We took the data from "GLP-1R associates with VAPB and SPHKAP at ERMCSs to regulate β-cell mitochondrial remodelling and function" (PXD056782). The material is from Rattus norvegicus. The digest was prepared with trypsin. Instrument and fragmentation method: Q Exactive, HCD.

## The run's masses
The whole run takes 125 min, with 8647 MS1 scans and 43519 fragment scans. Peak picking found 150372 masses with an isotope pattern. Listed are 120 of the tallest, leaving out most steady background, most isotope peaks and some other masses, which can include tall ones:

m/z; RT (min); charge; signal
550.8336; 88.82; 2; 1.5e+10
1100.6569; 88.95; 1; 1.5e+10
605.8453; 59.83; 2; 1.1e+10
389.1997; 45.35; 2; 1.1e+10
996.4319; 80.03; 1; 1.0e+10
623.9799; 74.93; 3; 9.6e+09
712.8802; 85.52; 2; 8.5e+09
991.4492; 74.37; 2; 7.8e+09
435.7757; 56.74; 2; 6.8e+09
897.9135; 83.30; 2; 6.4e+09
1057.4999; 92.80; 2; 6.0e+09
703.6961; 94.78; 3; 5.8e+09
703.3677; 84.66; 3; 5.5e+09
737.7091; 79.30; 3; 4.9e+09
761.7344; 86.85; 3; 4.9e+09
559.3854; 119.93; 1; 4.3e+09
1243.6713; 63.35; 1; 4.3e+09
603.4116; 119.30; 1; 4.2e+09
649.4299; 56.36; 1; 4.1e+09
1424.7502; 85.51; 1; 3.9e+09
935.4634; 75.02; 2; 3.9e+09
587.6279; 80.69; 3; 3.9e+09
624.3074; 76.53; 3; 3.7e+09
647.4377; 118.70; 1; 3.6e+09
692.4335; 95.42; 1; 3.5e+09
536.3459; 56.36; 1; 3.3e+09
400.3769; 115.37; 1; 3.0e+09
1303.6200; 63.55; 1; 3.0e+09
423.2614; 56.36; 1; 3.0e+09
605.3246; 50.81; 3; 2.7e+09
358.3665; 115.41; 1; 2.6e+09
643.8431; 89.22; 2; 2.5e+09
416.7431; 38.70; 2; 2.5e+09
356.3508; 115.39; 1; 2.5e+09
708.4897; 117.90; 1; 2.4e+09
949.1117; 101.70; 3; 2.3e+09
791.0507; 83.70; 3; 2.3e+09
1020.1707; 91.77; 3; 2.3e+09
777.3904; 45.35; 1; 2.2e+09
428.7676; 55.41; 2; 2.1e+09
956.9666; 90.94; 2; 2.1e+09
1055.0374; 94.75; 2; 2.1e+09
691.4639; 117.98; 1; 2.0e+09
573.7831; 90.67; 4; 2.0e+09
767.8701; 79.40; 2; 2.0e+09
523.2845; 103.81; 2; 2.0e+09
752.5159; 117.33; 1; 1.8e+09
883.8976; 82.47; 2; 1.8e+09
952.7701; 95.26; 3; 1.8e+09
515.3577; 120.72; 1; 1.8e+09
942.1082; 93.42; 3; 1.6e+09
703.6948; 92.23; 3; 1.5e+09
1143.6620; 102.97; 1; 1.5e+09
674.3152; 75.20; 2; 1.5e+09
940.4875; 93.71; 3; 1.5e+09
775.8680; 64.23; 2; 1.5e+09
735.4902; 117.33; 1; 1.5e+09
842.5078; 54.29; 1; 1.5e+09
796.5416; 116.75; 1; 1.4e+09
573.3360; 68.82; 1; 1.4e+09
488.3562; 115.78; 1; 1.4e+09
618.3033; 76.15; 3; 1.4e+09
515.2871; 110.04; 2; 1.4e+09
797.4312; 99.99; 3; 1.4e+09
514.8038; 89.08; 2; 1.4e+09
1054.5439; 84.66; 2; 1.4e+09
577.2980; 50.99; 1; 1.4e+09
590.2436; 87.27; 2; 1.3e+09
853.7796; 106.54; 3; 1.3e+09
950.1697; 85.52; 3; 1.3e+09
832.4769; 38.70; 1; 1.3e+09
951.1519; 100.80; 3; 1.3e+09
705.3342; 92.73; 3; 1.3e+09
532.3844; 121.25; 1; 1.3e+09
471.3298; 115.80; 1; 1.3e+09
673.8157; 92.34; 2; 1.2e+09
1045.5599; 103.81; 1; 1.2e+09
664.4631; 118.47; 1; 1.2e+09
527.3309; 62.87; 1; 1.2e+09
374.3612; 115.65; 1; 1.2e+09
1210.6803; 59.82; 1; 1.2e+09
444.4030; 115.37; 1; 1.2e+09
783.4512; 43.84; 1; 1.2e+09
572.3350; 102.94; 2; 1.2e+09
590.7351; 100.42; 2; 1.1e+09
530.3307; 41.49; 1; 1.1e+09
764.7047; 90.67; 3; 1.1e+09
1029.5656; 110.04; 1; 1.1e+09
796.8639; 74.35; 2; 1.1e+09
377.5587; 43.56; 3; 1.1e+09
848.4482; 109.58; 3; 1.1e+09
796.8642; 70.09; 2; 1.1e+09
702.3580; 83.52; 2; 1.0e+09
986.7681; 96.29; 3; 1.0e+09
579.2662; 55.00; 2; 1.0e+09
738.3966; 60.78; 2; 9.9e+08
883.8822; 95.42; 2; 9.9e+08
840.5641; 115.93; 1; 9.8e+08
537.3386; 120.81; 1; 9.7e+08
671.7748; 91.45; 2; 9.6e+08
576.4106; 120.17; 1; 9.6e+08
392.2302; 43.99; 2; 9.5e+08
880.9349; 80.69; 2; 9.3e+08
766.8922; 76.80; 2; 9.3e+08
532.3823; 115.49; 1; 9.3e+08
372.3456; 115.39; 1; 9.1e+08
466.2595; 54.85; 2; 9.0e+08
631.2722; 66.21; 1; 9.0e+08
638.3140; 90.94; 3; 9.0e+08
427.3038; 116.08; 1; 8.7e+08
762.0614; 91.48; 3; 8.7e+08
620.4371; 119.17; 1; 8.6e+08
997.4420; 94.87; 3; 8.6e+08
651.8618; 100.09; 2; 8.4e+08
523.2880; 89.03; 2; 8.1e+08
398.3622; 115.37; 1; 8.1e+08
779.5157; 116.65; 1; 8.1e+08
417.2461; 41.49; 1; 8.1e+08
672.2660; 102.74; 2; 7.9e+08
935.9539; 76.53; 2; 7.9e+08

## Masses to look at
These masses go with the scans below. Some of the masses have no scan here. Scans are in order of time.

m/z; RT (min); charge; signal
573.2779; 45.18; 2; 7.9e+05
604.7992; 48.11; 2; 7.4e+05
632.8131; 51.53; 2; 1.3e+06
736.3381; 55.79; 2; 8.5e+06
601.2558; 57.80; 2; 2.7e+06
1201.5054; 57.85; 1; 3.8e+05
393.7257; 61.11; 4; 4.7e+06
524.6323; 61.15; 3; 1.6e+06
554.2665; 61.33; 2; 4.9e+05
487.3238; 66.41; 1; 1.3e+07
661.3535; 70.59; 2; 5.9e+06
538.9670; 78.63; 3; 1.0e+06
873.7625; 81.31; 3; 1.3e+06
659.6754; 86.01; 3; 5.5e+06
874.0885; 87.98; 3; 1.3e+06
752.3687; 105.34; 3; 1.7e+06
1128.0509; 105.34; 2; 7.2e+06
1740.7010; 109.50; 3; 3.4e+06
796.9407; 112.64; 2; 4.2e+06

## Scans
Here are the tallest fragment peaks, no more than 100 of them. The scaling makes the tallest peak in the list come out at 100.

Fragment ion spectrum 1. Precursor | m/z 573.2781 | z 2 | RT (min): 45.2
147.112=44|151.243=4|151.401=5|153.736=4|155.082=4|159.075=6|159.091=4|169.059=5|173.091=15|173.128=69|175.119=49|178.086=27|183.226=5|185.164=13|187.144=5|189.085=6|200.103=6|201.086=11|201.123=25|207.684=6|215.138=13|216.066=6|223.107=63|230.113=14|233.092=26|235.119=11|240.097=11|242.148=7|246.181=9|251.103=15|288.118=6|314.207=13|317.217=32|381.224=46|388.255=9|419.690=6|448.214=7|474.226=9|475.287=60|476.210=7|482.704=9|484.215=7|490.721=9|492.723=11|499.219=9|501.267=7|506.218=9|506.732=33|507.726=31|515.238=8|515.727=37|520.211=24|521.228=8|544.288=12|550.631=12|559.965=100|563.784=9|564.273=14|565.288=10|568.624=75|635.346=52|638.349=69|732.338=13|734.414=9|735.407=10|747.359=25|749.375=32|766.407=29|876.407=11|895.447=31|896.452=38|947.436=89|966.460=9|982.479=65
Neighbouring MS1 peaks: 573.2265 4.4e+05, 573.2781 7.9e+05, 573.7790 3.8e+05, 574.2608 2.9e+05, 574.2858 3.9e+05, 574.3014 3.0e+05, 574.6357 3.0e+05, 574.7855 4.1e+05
Fragment ions: y1 +K 147.112, y2 +V 246.181, y3 +A 317.217, y4 +A 388.255, y5 +S 475.287, y6 +Y 638.349, y7 +Q 766.407, y8 +E 895.447, y9 +S 982.479, b2 +YS 251.103, y7-NH3 749.375, b2-H2O 233.092, a2 223.107, precursor-H2O²⁺ 564.273, int(SAA) 230.113, int(AAV) 242.148
Possible sequences:
1) YSEQYSAAVK (prob. 99%)

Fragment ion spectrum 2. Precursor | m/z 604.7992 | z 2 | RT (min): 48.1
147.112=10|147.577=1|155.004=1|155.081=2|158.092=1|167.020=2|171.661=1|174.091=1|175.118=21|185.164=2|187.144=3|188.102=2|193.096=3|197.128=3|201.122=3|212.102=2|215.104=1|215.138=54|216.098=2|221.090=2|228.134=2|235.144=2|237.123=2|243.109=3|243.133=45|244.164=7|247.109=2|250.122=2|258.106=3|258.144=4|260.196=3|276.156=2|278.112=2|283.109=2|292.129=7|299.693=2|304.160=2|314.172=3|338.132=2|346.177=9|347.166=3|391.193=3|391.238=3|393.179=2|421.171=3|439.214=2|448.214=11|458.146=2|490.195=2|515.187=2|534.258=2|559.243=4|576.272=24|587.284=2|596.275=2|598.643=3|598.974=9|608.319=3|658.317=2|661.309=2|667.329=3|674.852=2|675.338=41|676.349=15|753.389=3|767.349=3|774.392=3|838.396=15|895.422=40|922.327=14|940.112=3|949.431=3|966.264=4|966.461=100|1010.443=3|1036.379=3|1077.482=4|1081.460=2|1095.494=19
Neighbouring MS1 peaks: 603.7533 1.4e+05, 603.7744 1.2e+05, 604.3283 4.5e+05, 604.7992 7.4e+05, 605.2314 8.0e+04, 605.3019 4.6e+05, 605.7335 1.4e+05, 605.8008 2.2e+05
Fragment ions: y1 +R 175.118, y3 +GD 347.166, y4 +T 448.214, y5 +Q 576.272, y6 +V 675.338, y7 +Y 838.396, y8 +G 895.422, y9 +A 966.461, y10 +E 1095.494, b2 +IE 243.133, b3 +A 314.172, b5 +GY 534.258, y1-NH3 158.092, y5-NH3 559.243, y6-NH3 658.317, y8-H2O²⁺ 439.214, y9-NH3 949.431, y10-H2O 1077.482, a2 215.138, int(GY-CO) 193.096, int(GY) 221.090, int(VQ) 228.134, int(EAG) 258.106, int(AGY) 292.129, int(EAGY) 421.171
Possible sequences:
1) IEAGYVQTGDR (prob. 99%)

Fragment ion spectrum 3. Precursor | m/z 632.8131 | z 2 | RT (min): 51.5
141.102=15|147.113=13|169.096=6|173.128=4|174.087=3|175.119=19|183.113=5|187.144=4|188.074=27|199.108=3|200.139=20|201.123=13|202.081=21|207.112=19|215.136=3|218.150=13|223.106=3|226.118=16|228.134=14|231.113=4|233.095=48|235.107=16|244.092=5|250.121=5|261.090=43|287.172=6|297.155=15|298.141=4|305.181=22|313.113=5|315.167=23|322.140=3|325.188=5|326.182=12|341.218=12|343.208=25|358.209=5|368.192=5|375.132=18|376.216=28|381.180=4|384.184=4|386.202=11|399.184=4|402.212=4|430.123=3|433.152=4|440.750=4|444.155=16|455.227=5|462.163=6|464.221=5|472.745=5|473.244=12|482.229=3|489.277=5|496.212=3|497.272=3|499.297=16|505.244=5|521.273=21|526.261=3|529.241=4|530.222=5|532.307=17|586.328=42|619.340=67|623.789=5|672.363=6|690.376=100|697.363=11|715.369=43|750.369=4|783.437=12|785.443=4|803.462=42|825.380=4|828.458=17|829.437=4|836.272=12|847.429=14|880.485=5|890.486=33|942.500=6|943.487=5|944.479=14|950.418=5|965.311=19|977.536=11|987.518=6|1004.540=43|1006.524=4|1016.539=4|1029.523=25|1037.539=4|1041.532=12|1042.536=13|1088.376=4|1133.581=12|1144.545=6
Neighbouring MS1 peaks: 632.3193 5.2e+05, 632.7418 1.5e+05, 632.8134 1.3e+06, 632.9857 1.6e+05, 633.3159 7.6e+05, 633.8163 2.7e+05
Fragment ions: y1 +K 147.113, y2 +A 218.150, y3 +S 305.181, y4 +A 376.216, y6 +GV 532.307, y7 +S 619.340, y8 +A 690.376, y9 +L 803.462, y10 +S 890.486, y11 +N 1004.540, y12 +E 1133.581, b2 +ME 261.090, b3 +N 375.132, b4 +S 462.163, y2-H2O 200.139, y2-NH3 201.123, y3-H2O 287.172, y4-H2O 358.209, y8-H2O 672.363, y9-H2O 785.443, y11-NH3 987.518, b4-H2O 444.155, a2 233.095, int(NS-CO) 174.087, int(NS) 202.081, int(GVA) 228.134, int(EN) 244.092, int(NSL-H2O) 297.155, int(NSL) 315.167, int(NSLA) 386.202
Possible sequences:
1) MENSLASGVASAK (prob. 99%)

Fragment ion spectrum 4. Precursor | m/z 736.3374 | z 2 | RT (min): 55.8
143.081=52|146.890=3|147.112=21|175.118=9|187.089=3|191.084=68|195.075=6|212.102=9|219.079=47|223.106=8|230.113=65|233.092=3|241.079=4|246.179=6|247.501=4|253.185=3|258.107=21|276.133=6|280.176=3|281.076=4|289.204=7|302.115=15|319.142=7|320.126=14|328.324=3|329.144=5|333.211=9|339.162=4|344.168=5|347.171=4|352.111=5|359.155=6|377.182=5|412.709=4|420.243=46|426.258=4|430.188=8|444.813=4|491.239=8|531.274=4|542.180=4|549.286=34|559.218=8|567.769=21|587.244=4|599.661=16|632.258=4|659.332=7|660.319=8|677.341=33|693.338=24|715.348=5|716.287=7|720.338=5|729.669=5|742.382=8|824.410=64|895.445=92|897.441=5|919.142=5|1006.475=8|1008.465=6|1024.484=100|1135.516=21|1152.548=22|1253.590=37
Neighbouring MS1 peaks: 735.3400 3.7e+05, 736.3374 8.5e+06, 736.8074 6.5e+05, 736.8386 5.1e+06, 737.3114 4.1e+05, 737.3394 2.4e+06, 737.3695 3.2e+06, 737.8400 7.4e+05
Fragment ions: y1 +K 147.112, y2 +V 246.179, y3 +S 333.211, y4 +S 420.243, y5 +E 549.286, y6 +Q 677.341, y7 +F 824.410, y7²⁺ 412.709, y8 +A 895.445, y9 +E 1024.484, y10 +Q 1152.548, y11 +T 1253.590, b2 +SM 219.079, b3 +T 320.126, y5-H2O 531.274, y6-H2O 659.332, y6-NH3 660.319, y9-H2O 1006.475, y10-NH3 1135.516, y10-H2O²⁺ 567.769, b3-H2O 302.115, b5-H2O 559.218, a2 191.084, int(TQ-H2O) 212.102, int(TQ) 230.113, int(MT) 233.092, int(QE) 258.107, int(FQ) 276.133, int(QEA) 329.144, int(AFQ) 347.171, int(TQE) 359.155, int(TQEA) 430.188
Possible sequences:
1) SMTQEAFQESSVK (prob. 99%)

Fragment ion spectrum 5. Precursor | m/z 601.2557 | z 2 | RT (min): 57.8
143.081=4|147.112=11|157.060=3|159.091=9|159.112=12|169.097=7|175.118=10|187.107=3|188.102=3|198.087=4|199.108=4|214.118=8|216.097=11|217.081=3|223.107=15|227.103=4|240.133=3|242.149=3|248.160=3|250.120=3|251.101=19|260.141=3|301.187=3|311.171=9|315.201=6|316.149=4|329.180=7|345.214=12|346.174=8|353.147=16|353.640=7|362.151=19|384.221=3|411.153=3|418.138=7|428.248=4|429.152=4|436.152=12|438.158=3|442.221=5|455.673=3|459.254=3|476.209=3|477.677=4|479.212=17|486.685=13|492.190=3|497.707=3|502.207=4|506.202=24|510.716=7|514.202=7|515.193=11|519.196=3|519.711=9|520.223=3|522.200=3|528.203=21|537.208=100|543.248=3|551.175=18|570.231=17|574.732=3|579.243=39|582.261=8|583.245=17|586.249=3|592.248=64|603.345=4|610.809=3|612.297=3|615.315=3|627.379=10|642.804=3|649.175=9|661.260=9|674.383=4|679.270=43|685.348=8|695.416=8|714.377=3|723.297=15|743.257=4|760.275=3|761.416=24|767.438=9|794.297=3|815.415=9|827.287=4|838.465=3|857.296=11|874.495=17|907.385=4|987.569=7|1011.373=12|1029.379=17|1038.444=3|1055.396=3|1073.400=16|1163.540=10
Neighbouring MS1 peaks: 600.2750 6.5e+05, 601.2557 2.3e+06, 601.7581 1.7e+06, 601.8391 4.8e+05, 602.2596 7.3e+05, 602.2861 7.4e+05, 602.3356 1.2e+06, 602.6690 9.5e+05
Fragment ions: y1 +K 147.112, y2 +T 248.160, y3 +P 345.214, y4 +N 459.254, y6 +PE[Cation:Ca] 723.297, y6²⁺ 362.151, y8²⁺ +LD 476.209, y9 +S 1038.444, b2 +YS 251.101, b4 +LD 479.212, b6 +PE[Cation:Ca] 743.257, b7 +N 857.296, b9 +PT 1055.396, y6-H2O²⁺ 353.147, y6-NH3²⁺ 353.640, y7-NH3²⁺ 411.153, y9-H2O²⁺ 510.716, b3-H2O 346.174, a2 223.107, precursor-H2O²⁺ 592.248, int(SLD) 316.149
Possible sequences:
1) YSLDPENPTK plus a calcium ion in place of two protons (+37.947 Da), site not determined (prob. 90%)

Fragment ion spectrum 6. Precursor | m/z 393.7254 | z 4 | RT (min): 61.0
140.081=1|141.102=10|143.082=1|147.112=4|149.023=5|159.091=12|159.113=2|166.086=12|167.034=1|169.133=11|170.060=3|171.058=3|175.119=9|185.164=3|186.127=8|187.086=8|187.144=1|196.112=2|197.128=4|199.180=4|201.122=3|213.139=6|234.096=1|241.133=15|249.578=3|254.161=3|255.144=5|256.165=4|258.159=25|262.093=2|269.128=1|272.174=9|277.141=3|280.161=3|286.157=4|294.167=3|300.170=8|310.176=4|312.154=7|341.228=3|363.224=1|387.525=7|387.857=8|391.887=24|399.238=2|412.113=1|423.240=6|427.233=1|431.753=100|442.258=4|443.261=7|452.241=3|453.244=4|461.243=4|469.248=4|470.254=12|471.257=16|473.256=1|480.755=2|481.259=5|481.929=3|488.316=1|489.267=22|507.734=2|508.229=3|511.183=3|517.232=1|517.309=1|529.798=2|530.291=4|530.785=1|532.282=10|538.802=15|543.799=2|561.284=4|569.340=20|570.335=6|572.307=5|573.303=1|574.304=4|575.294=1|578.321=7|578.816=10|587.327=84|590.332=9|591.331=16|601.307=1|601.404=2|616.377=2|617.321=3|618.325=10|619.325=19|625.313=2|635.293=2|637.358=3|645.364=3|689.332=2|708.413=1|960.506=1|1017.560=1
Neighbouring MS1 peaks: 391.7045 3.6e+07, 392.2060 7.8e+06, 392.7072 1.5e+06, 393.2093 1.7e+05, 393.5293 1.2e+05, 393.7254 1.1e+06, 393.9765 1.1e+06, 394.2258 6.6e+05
Fragment ions: y1 +R 175.119, y2 +P 272.174, y5 +PSL 569.340, y6²⁺ +R 363.224, y7²⁺ +H 431.753, y8²⁺ +D 489.267, y9²⁺ +V 538.802, y10²⁺ +P 587.327, y10³⁺ 391.887, y10⁴⁺ 294.167, b2 +IW 300.170, b3 +V 399.238, y2-H2O 254.161, y2-NH3 255.144, y6-NH3 708.413, y7-NH3²⁺ 423.240, y8-NH3 960.506, y8-NH3²⁺ 480.755, y9-H2O²⁺ 529.798, y9-NH3²⁺ 530.291, y10-H2O²⁺ 578.321, y10-NH3²⁺ 578.816, int(VP-CO) 169.133, int(VP) 197.128, int(SL) 201.122, int(WV-CO) 258.159, int(WV) 286.157, int(PVD) 312.154, W immonium 159.091
Possible sequences:
1) IWVPVDHRPSLPR (prob. 99%)

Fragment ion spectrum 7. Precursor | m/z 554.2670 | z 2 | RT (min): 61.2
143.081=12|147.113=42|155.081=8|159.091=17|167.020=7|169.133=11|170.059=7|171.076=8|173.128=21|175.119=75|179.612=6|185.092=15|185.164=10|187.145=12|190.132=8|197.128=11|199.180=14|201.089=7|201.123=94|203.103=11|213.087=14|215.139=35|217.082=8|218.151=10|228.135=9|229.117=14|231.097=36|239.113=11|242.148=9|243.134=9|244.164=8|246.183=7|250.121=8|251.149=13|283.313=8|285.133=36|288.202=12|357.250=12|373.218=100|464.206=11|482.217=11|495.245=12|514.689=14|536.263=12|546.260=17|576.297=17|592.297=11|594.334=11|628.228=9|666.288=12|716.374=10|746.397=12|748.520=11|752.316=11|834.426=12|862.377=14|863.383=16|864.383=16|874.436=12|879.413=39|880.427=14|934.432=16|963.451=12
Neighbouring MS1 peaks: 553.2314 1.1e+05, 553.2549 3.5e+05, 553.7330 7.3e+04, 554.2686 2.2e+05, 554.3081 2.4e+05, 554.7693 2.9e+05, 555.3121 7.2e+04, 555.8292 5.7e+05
Fragment ions: nothing assigned
Possible sequences: unidentified

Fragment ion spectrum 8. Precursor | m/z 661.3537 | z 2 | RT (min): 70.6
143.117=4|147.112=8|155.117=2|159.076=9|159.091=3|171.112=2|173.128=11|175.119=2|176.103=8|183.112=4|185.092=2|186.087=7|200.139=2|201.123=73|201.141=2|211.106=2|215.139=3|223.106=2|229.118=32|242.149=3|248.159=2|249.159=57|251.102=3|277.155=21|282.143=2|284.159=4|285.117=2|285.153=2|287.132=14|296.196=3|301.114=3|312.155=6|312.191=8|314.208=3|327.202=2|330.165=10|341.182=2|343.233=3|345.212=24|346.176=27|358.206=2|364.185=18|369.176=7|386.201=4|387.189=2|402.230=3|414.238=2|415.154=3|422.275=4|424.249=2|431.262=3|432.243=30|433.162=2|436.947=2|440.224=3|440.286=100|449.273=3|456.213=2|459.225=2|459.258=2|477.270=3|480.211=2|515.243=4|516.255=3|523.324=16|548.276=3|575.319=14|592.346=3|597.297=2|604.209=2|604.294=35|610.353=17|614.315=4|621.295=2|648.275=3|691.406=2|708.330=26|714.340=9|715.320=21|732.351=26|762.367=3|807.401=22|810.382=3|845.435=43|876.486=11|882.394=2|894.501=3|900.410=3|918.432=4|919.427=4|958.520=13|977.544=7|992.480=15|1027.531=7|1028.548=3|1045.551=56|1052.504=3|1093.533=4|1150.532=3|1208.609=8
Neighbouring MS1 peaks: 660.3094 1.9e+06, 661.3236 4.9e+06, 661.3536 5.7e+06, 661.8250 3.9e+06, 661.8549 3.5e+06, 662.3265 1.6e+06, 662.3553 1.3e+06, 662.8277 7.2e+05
Fragment ions: y1 +K 147.112, y7 845.435, y8 +L 958.520, y9 +S 1045.551, b2 +YI 277.155, b3 +S 364.185, b4 +L 477.270, y9-H2O 1027.531, b3-H2O 346.176, b4-H2O 459.258, a2 249.159, a4 449.273, int(ISL-H2O) 296.196, int(ISL) 314.208
Possible sequences:
1) YISLDDLQQVK (prob. 90%)

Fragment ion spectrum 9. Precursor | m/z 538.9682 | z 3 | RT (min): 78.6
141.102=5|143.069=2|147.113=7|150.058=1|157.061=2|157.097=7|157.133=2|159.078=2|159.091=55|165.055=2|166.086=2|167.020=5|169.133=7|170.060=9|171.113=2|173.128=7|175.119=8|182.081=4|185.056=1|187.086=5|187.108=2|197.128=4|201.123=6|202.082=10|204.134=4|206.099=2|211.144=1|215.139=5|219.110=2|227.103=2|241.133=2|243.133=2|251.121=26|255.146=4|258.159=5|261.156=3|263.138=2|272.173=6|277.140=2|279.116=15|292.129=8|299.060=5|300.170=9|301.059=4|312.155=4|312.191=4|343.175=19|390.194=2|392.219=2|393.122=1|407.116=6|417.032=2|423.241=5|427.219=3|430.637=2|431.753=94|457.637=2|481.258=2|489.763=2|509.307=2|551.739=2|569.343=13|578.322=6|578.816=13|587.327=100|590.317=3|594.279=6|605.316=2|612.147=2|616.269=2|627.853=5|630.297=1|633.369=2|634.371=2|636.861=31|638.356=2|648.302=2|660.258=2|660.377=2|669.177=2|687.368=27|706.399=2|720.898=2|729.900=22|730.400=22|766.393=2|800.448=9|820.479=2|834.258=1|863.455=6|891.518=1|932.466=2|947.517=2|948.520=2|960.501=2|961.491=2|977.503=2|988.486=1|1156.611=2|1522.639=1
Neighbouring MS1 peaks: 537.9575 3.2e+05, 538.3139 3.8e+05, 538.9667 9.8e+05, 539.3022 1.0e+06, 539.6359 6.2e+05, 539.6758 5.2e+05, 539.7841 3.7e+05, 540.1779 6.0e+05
Compared with scan 6, this peptide measures about 43.01 Da heavier. Recurring here: that scan's y1, y2, y5, y7²⁺ and y10²⁺. Shifted by that mass: that scan's b2 to 343.175.
Fragment ions: y1 +R 175.119, y2 +P 272.173, y5 +PSL 569.343, y7²⁺ +HR 431.753, y10²⁺ +PVD 587.327, y11²⁺ +V 636.861, y12²⁺ +W 729.900, b1 +[Carbamyl]-I 157.097, b2 +W 343.175, b12²⁺ 720.898, y2-NH3 255.146, y7-NH3²⁺ 423.241, y8-NH3 960.501, y10-NH3 1156.611, y10-H2O²⁺ 578.322, y10-NH3²⁺ 578.816, y11-H2O²⁺ 627.853, int(VP-CO) 169.133, int(SL-CO) 173.128, int(VP) 197.128, int(SL) 201.123, int(LP) 211.144, int(PVD) 312.155, int(PVDHR) 605.316, W immonium 159.091, y12²⁺ 13C 730.400
Possible sequences:
1) [Carbamyl]-IWVPVDHRPSLPR (prob. 85%)

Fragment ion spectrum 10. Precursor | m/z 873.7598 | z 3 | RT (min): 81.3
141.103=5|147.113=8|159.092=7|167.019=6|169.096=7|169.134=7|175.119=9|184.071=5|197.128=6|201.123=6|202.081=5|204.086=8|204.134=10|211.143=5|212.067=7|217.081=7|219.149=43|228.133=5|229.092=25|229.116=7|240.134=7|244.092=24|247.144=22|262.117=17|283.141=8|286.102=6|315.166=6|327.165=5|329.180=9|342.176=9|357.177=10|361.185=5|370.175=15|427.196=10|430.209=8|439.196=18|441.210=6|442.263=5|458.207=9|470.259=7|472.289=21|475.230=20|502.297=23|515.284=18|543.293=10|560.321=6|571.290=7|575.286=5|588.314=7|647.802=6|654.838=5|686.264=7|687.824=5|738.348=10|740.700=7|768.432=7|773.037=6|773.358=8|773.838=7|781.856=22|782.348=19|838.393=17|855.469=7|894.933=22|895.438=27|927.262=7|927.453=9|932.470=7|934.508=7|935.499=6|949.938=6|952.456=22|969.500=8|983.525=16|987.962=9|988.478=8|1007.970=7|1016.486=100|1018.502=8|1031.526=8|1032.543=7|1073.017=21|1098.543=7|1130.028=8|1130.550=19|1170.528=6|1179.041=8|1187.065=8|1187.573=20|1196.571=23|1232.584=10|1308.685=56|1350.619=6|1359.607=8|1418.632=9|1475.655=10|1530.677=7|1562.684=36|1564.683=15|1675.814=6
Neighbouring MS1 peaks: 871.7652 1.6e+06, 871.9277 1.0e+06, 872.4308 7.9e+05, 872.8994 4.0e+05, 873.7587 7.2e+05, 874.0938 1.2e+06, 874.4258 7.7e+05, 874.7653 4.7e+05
Fragment ions: y1 +K 147.113, y2 +G 204.134, y5 +GLQ 502.297, y11 1232.584, y13 +GE 1418.632, y14 +G 1475.655, y14²⁺ 738.348, y15 +S 1562.684, y15²⁺ 781.856, y16 +L 1675.814, y16²⁺ 838.393, y17²⁺ +L 894.933, y18²⁺ +D 952.456, y19²⁺ +A 987.962, y20²⁺ +G 1016.486, y21²⁺ +I 1073.017, y22²⁺ +N 1130.028, y23²⁺ +N 1187.065, b2 +VF 247.144, b3 +N 361.185, b4 +N 475.230, b5 +I 588.314, y3-NH3 315.166, y20-NH3²⁺ 1007.970, b4-NH3 458.207, b5-NH3 571.290, b9-NH3 927.453, a2 219.149, a5 560.321, int(SGG-H2O) 184.071, int(LS) 201.123, int(SGG) 202.081, int(ES) 217.081, int(NI) 228.133, int(NN) 229.092, int(DL) 229.116, int(EN) 244.092, int(FN) 262.117, int(NNI) 342.176, int(IGAD) 357.177, y17²⁺ 13C 895.438, y23²⁺ 13C 1187.573
Possible sequences:
1) VFNNIGADLLSGGESENREDGLQGK (prob. 99%)

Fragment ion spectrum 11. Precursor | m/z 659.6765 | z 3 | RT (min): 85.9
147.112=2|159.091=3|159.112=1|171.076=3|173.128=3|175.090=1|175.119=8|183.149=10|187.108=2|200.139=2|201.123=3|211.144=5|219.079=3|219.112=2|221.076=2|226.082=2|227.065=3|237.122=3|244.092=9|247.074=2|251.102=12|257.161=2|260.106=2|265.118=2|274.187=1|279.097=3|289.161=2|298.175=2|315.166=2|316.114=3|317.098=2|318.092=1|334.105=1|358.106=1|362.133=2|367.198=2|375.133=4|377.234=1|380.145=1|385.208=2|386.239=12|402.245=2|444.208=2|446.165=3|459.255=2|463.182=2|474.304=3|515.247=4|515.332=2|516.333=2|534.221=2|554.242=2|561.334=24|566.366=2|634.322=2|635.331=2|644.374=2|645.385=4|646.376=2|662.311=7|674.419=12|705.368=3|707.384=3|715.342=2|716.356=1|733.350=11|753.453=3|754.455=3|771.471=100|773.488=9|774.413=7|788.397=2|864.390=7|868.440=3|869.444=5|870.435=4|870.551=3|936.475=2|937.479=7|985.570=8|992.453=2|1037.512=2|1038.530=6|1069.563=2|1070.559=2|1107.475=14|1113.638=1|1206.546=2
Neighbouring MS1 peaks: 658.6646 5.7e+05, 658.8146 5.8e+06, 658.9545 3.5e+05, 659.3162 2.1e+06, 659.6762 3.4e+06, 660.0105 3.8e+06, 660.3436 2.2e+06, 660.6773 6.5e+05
Fragment ions: y1 +R 175.119, y2 +V 274.187, y4 +SI 474.304, y5 +S 561.334, y6 +L 674.419, y7 +P 771.471, y7²⁺ 386.239, y9 +DV 985.570, b2 +AK 200.139, b3 +D 315.166, b4 +E 444.208, b5 +A 515.247, b6 +F 662.311, b7 +A 733.350, b8 +M 864.390, b9 +Q 992.453, b10 +D 1107.475, b10²⁺ 554.242, b11 +V 1206.546, y2-NH3 257.161, y7-H2O²⁺ 377.234, b7-H2O 715.342, a6 634.322, int(LS-CO) 173.128, int(PL-CO) 183.149, int(LS) 201.123, int(PL) 211.144, int(AF) 219.112, int(QD) 244.092, int(MQ) 260.106, int(PLS) 298.175, int(DEA) 316.114, int(MQD) 375.133, int(PLSS) 385.208, int(DEAF) 463.182
Possible sequences:
1) AKDEAFAMQDVPLSSIVR (prob. 99%)

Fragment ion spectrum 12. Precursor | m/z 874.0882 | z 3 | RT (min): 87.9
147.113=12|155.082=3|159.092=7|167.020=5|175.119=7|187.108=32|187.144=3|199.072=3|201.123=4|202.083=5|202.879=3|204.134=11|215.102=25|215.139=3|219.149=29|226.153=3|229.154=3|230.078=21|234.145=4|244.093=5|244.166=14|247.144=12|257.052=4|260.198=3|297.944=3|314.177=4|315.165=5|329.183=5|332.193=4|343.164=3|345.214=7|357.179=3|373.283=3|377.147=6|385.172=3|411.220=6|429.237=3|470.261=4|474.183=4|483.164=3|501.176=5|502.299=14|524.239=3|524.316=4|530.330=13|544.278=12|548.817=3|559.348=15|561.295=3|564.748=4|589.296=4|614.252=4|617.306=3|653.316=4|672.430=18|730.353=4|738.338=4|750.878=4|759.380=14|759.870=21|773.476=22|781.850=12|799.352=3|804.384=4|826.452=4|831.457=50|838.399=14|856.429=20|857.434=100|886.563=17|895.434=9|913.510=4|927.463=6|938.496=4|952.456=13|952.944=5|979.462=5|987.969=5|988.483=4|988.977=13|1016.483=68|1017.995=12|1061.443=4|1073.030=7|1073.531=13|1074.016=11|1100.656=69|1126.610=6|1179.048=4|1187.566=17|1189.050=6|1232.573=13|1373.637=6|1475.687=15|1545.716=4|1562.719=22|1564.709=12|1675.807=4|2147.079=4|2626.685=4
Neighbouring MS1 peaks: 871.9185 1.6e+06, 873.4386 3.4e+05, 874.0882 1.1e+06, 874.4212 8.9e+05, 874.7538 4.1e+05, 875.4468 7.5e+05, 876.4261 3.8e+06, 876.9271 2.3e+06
Relative to scan 10, this peptide measures about 0.99 Da heavier. Shared peaks include that scan's y15, y15²⁺, y16, y16²⁺, y18²⁺, y19²⁺, y20²⁺ and y21²⁺. Moved by the same mass, divided by the ion's charge: that scan's b5 to 589.296, y23²⁺ to 1187.566.
Fragment ions: y1 +K 147.113, y2 +G 204.134, y3 +Q 332.193, y5 +GL 502.299, y11 1232.573, y14²⁺ +GGE 738.338, y15 +S 1562.719, y15²⁺ 781.850, y16 +L 1675.807, y16²⁺ 838.399, y18²⁺ +DL 952.456, y19²⁺ +A 987.969, y20²⁺ +G 1016.483, y21²⁺ +I 1073.030, y23²⁺ +N[Deamidated]N 1187.566, b2 +VF 247.144, b5 +N[Deamidated]NI 589.296, b15 1475.687, y2-NH3 187.108, y3-NH3 315.165, y19-NH3²⁺ 979.462, y23-NH3²⁺ 1179.048, b9-H2O 927.463, a2 219.149, int(SGG) 202.083, int(GAD) 244.093, int(N[Deamidated]NI) 343.164, int(IGAD) 357.179, int(FN[Deamidated]N) 377.147, int(DLLS) 429.237, y21²⁺ 13C 1073.531
Possible sequences:
1) VFN[Deamidated]NIGADLLSGGESENREDGLQGK (prob. 60%)
2) VFNN[Deamidated]IGADLLSGGESENREDGLQGK (prob. 40%)
The doubt is over which residue is modified.

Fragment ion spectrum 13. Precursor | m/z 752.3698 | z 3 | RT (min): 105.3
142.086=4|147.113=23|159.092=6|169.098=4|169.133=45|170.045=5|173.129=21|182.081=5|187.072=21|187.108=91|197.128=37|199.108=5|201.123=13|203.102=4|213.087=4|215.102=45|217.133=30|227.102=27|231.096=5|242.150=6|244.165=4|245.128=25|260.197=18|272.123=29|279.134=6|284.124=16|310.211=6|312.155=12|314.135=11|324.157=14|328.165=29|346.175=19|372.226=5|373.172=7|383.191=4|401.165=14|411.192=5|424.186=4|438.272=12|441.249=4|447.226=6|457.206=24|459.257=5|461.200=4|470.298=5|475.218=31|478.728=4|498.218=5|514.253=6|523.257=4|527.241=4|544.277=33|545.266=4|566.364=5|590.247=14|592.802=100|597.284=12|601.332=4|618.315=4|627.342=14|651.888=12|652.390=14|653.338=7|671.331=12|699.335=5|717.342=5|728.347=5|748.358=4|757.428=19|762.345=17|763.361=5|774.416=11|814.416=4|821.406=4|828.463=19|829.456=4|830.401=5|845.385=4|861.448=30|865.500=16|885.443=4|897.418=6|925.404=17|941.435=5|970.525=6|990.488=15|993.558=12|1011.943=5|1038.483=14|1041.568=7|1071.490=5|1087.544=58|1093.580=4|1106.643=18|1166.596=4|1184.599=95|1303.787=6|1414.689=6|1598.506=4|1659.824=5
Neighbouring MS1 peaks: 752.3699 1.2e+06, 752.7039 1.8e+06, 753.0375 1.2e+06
Fragment ions: y1 +K 147.113, y2 +I 260.197, y5 +GFY 627.342, y6 +F 774.416, y7 +S 861.448, y8 +E 990.488, y9 +P 1087.544, y9²⁺ 544.277, y10 +P 1184.599, y10²⁺ 592.802, y12 +TE 1414.689, b2 +DV 215.102, b3 +G 272.123, b4 +E 401.165, b5 +P 498.218, b6 +V 597.284, b10 1071.490, y10-H2O 1166.596, y12-NH3²⁺ 699.335, a2 187.108, a4 373.172, int(PV-CO) 169.133, int(GE) 187.072, int(PV) 197.128, int(EP-CO) 199.108, int(TE-CO) 203.102, int(TE-H2O) 213.087, int(PF-CO) 217.133, int(EP) 227.102, int(TE) 231.096, int(PF) 245.128, int(GEP) 284.124, int(PES) 314.135, int(EPP) 324.157, int(PFT-H2O) 328.165, int(PFT) 346.175, int(VGEP) 383.191, int(PVPF) 441.249, int(PESF) 461.200, int(PFTE) 475.218
Possible sequences:
1) DVGEPVPFTEPPESFGFYIK (prob. 99%)

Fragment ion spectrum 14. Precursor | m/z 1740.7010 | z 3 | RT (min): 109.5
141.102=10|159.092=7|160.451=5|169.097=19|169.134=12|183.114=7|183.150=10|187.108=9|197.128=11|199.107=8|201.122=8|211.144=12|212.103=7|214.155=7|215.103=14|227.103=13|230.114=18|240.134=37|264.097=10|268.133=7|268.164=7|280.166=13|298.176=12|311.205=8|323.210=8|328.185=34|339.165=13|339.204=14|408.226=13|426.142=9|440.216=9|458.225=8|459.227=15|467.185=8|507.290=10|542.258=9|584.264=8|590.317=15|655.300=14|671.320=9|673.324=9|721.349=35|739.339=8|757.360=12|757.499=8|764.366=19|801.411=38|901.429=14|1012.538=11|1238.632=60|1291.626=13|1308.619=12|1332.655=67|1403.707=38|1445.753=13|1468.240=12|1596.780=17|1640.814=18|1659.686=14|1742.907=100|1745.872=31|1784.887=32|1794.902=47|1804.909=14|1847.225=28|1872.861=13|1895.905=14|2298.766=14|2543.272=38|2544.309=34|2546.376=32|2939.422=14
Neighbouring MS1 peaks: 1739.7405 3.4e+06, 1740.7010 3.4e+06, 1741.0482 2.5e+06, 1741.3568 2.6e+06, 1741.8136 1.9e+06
Fragment ions: nothing assigned
Possible sequences: not identified

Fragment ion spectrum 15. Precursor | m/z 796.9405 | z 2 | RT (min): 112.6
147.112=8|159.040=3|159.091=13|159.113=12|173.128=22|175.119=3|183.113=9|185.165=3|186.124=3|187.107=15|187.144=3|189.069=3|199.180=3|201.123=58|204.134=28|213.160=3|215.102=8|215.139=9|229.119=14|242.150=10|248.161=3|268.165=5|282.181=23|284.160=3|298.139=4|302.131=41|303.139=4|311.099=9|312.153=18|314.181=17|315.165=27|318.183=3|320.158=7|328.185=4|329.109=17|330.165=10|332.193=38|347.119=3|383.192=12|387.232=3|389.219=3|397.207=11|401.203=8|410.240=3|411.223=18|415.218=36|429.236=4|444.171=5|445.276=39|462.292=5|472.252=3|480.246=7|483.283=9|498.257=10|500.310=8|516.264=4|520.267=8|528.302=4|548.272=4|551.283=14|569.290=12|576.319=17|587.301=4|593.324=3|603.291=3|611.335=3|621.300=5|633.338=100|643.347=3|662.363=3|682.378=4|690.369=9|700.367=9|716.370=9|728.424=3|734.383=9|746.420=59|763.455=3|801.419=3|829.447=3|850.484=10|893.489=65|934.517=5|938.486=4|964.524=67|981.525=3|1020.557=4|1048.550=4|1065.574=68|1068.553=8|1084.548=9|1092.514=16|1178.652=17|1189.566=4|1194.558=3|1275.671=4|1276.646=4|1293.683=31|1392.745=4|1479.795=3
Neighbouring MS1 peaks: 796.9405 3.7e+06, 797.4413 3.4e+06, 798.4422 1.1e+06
Fragment ions: y1 +K 147.112, y2 +G 204.134, y3 +Q 332.193, y4 +L 445.276, y5 +M 576.319, y6 +G 633.338, y7 +L 746.420, y8 +F 893.489, y9 +A 964.524, y10 +T 1065.574, y11 +L 1178.652, y12 +D 1293.683, y13 +V 1392.745, y14 +S 1479.795, b2 +LS 201.123, b4 +VD 415.218, b5 +L 528.302, y2-H2O 186.124, y2-NH3 187.107, y3-H2O 314.181, y3-NH3 315.165, y10-NH3 1048.550, y12-H2O 1275.671, b2-H2O 183.113, b3-H2O 282.181, b4-H2O 397.207, b6-H2O 611.335, b7-H2O 682.378, b8-H2O 829.447, a2 173.128, a5 500.310, int(LT-CO) 187.144, int(GM) 189.069, int(VD) 215.102, int(LT) 215.139, int(DL) 229.119, int(LQ) 242.150, int(DLT-H2O) 312.153, int(FLG) 318.183, int(TAF) 320.158, int(VDL) 328.185, int(DLT) 330.165, int(AFLG) 389.219, int(DLTA) 401.203, int(VDLT) 429.236
Possible sequences:
1) LSVDLTAFLGMLQGK (prob. 99%)

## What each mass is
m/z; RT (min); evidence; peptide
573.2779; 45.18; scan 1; YSEQYSAAVK
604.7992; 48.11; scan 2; IEAGYVQTGDR
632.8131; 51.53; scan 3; MENSLASGVASAK
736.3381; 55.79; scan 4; SMTQEAFQESSVK
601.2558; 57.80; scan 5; YSLDPENPTK with a calcium ion in place of two protons (+37.947 Da); the site is not settled
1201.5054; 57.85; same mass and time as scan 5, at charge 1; YSLDPENPTK plus a calcium ion in place of two protons (+37.947 Da), site not determined
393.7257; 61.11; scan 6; IWVPVDHRPSLPR
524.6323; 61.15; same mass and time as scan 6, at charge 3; IWVPVDHRPSLPR
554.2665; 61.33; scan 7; not assigned
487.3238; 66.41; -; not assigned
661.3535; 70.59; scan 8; YISLDDLQQVK
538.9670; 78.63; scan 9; [Carbamyl]-IWVPVDHRPSLPR
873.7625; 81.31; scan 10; VFNNIGADLLSGGESENREDGLQGK
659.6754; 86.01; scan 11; AKDEAFAMQDVPLSSIVR
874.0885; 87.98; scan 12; VFN[Deamidated]NIGADLLSGGESENREDGLQGK (site uncertain)
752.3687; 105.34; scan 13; DVGEPVPFTEPPESFGFYIK
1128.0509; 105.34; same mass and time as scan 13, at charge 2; DVGEPVPFTEPPESFGFYIK
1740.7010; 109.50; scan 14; not assigned
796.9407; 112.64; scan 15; LSVDLTAFLGMLQGK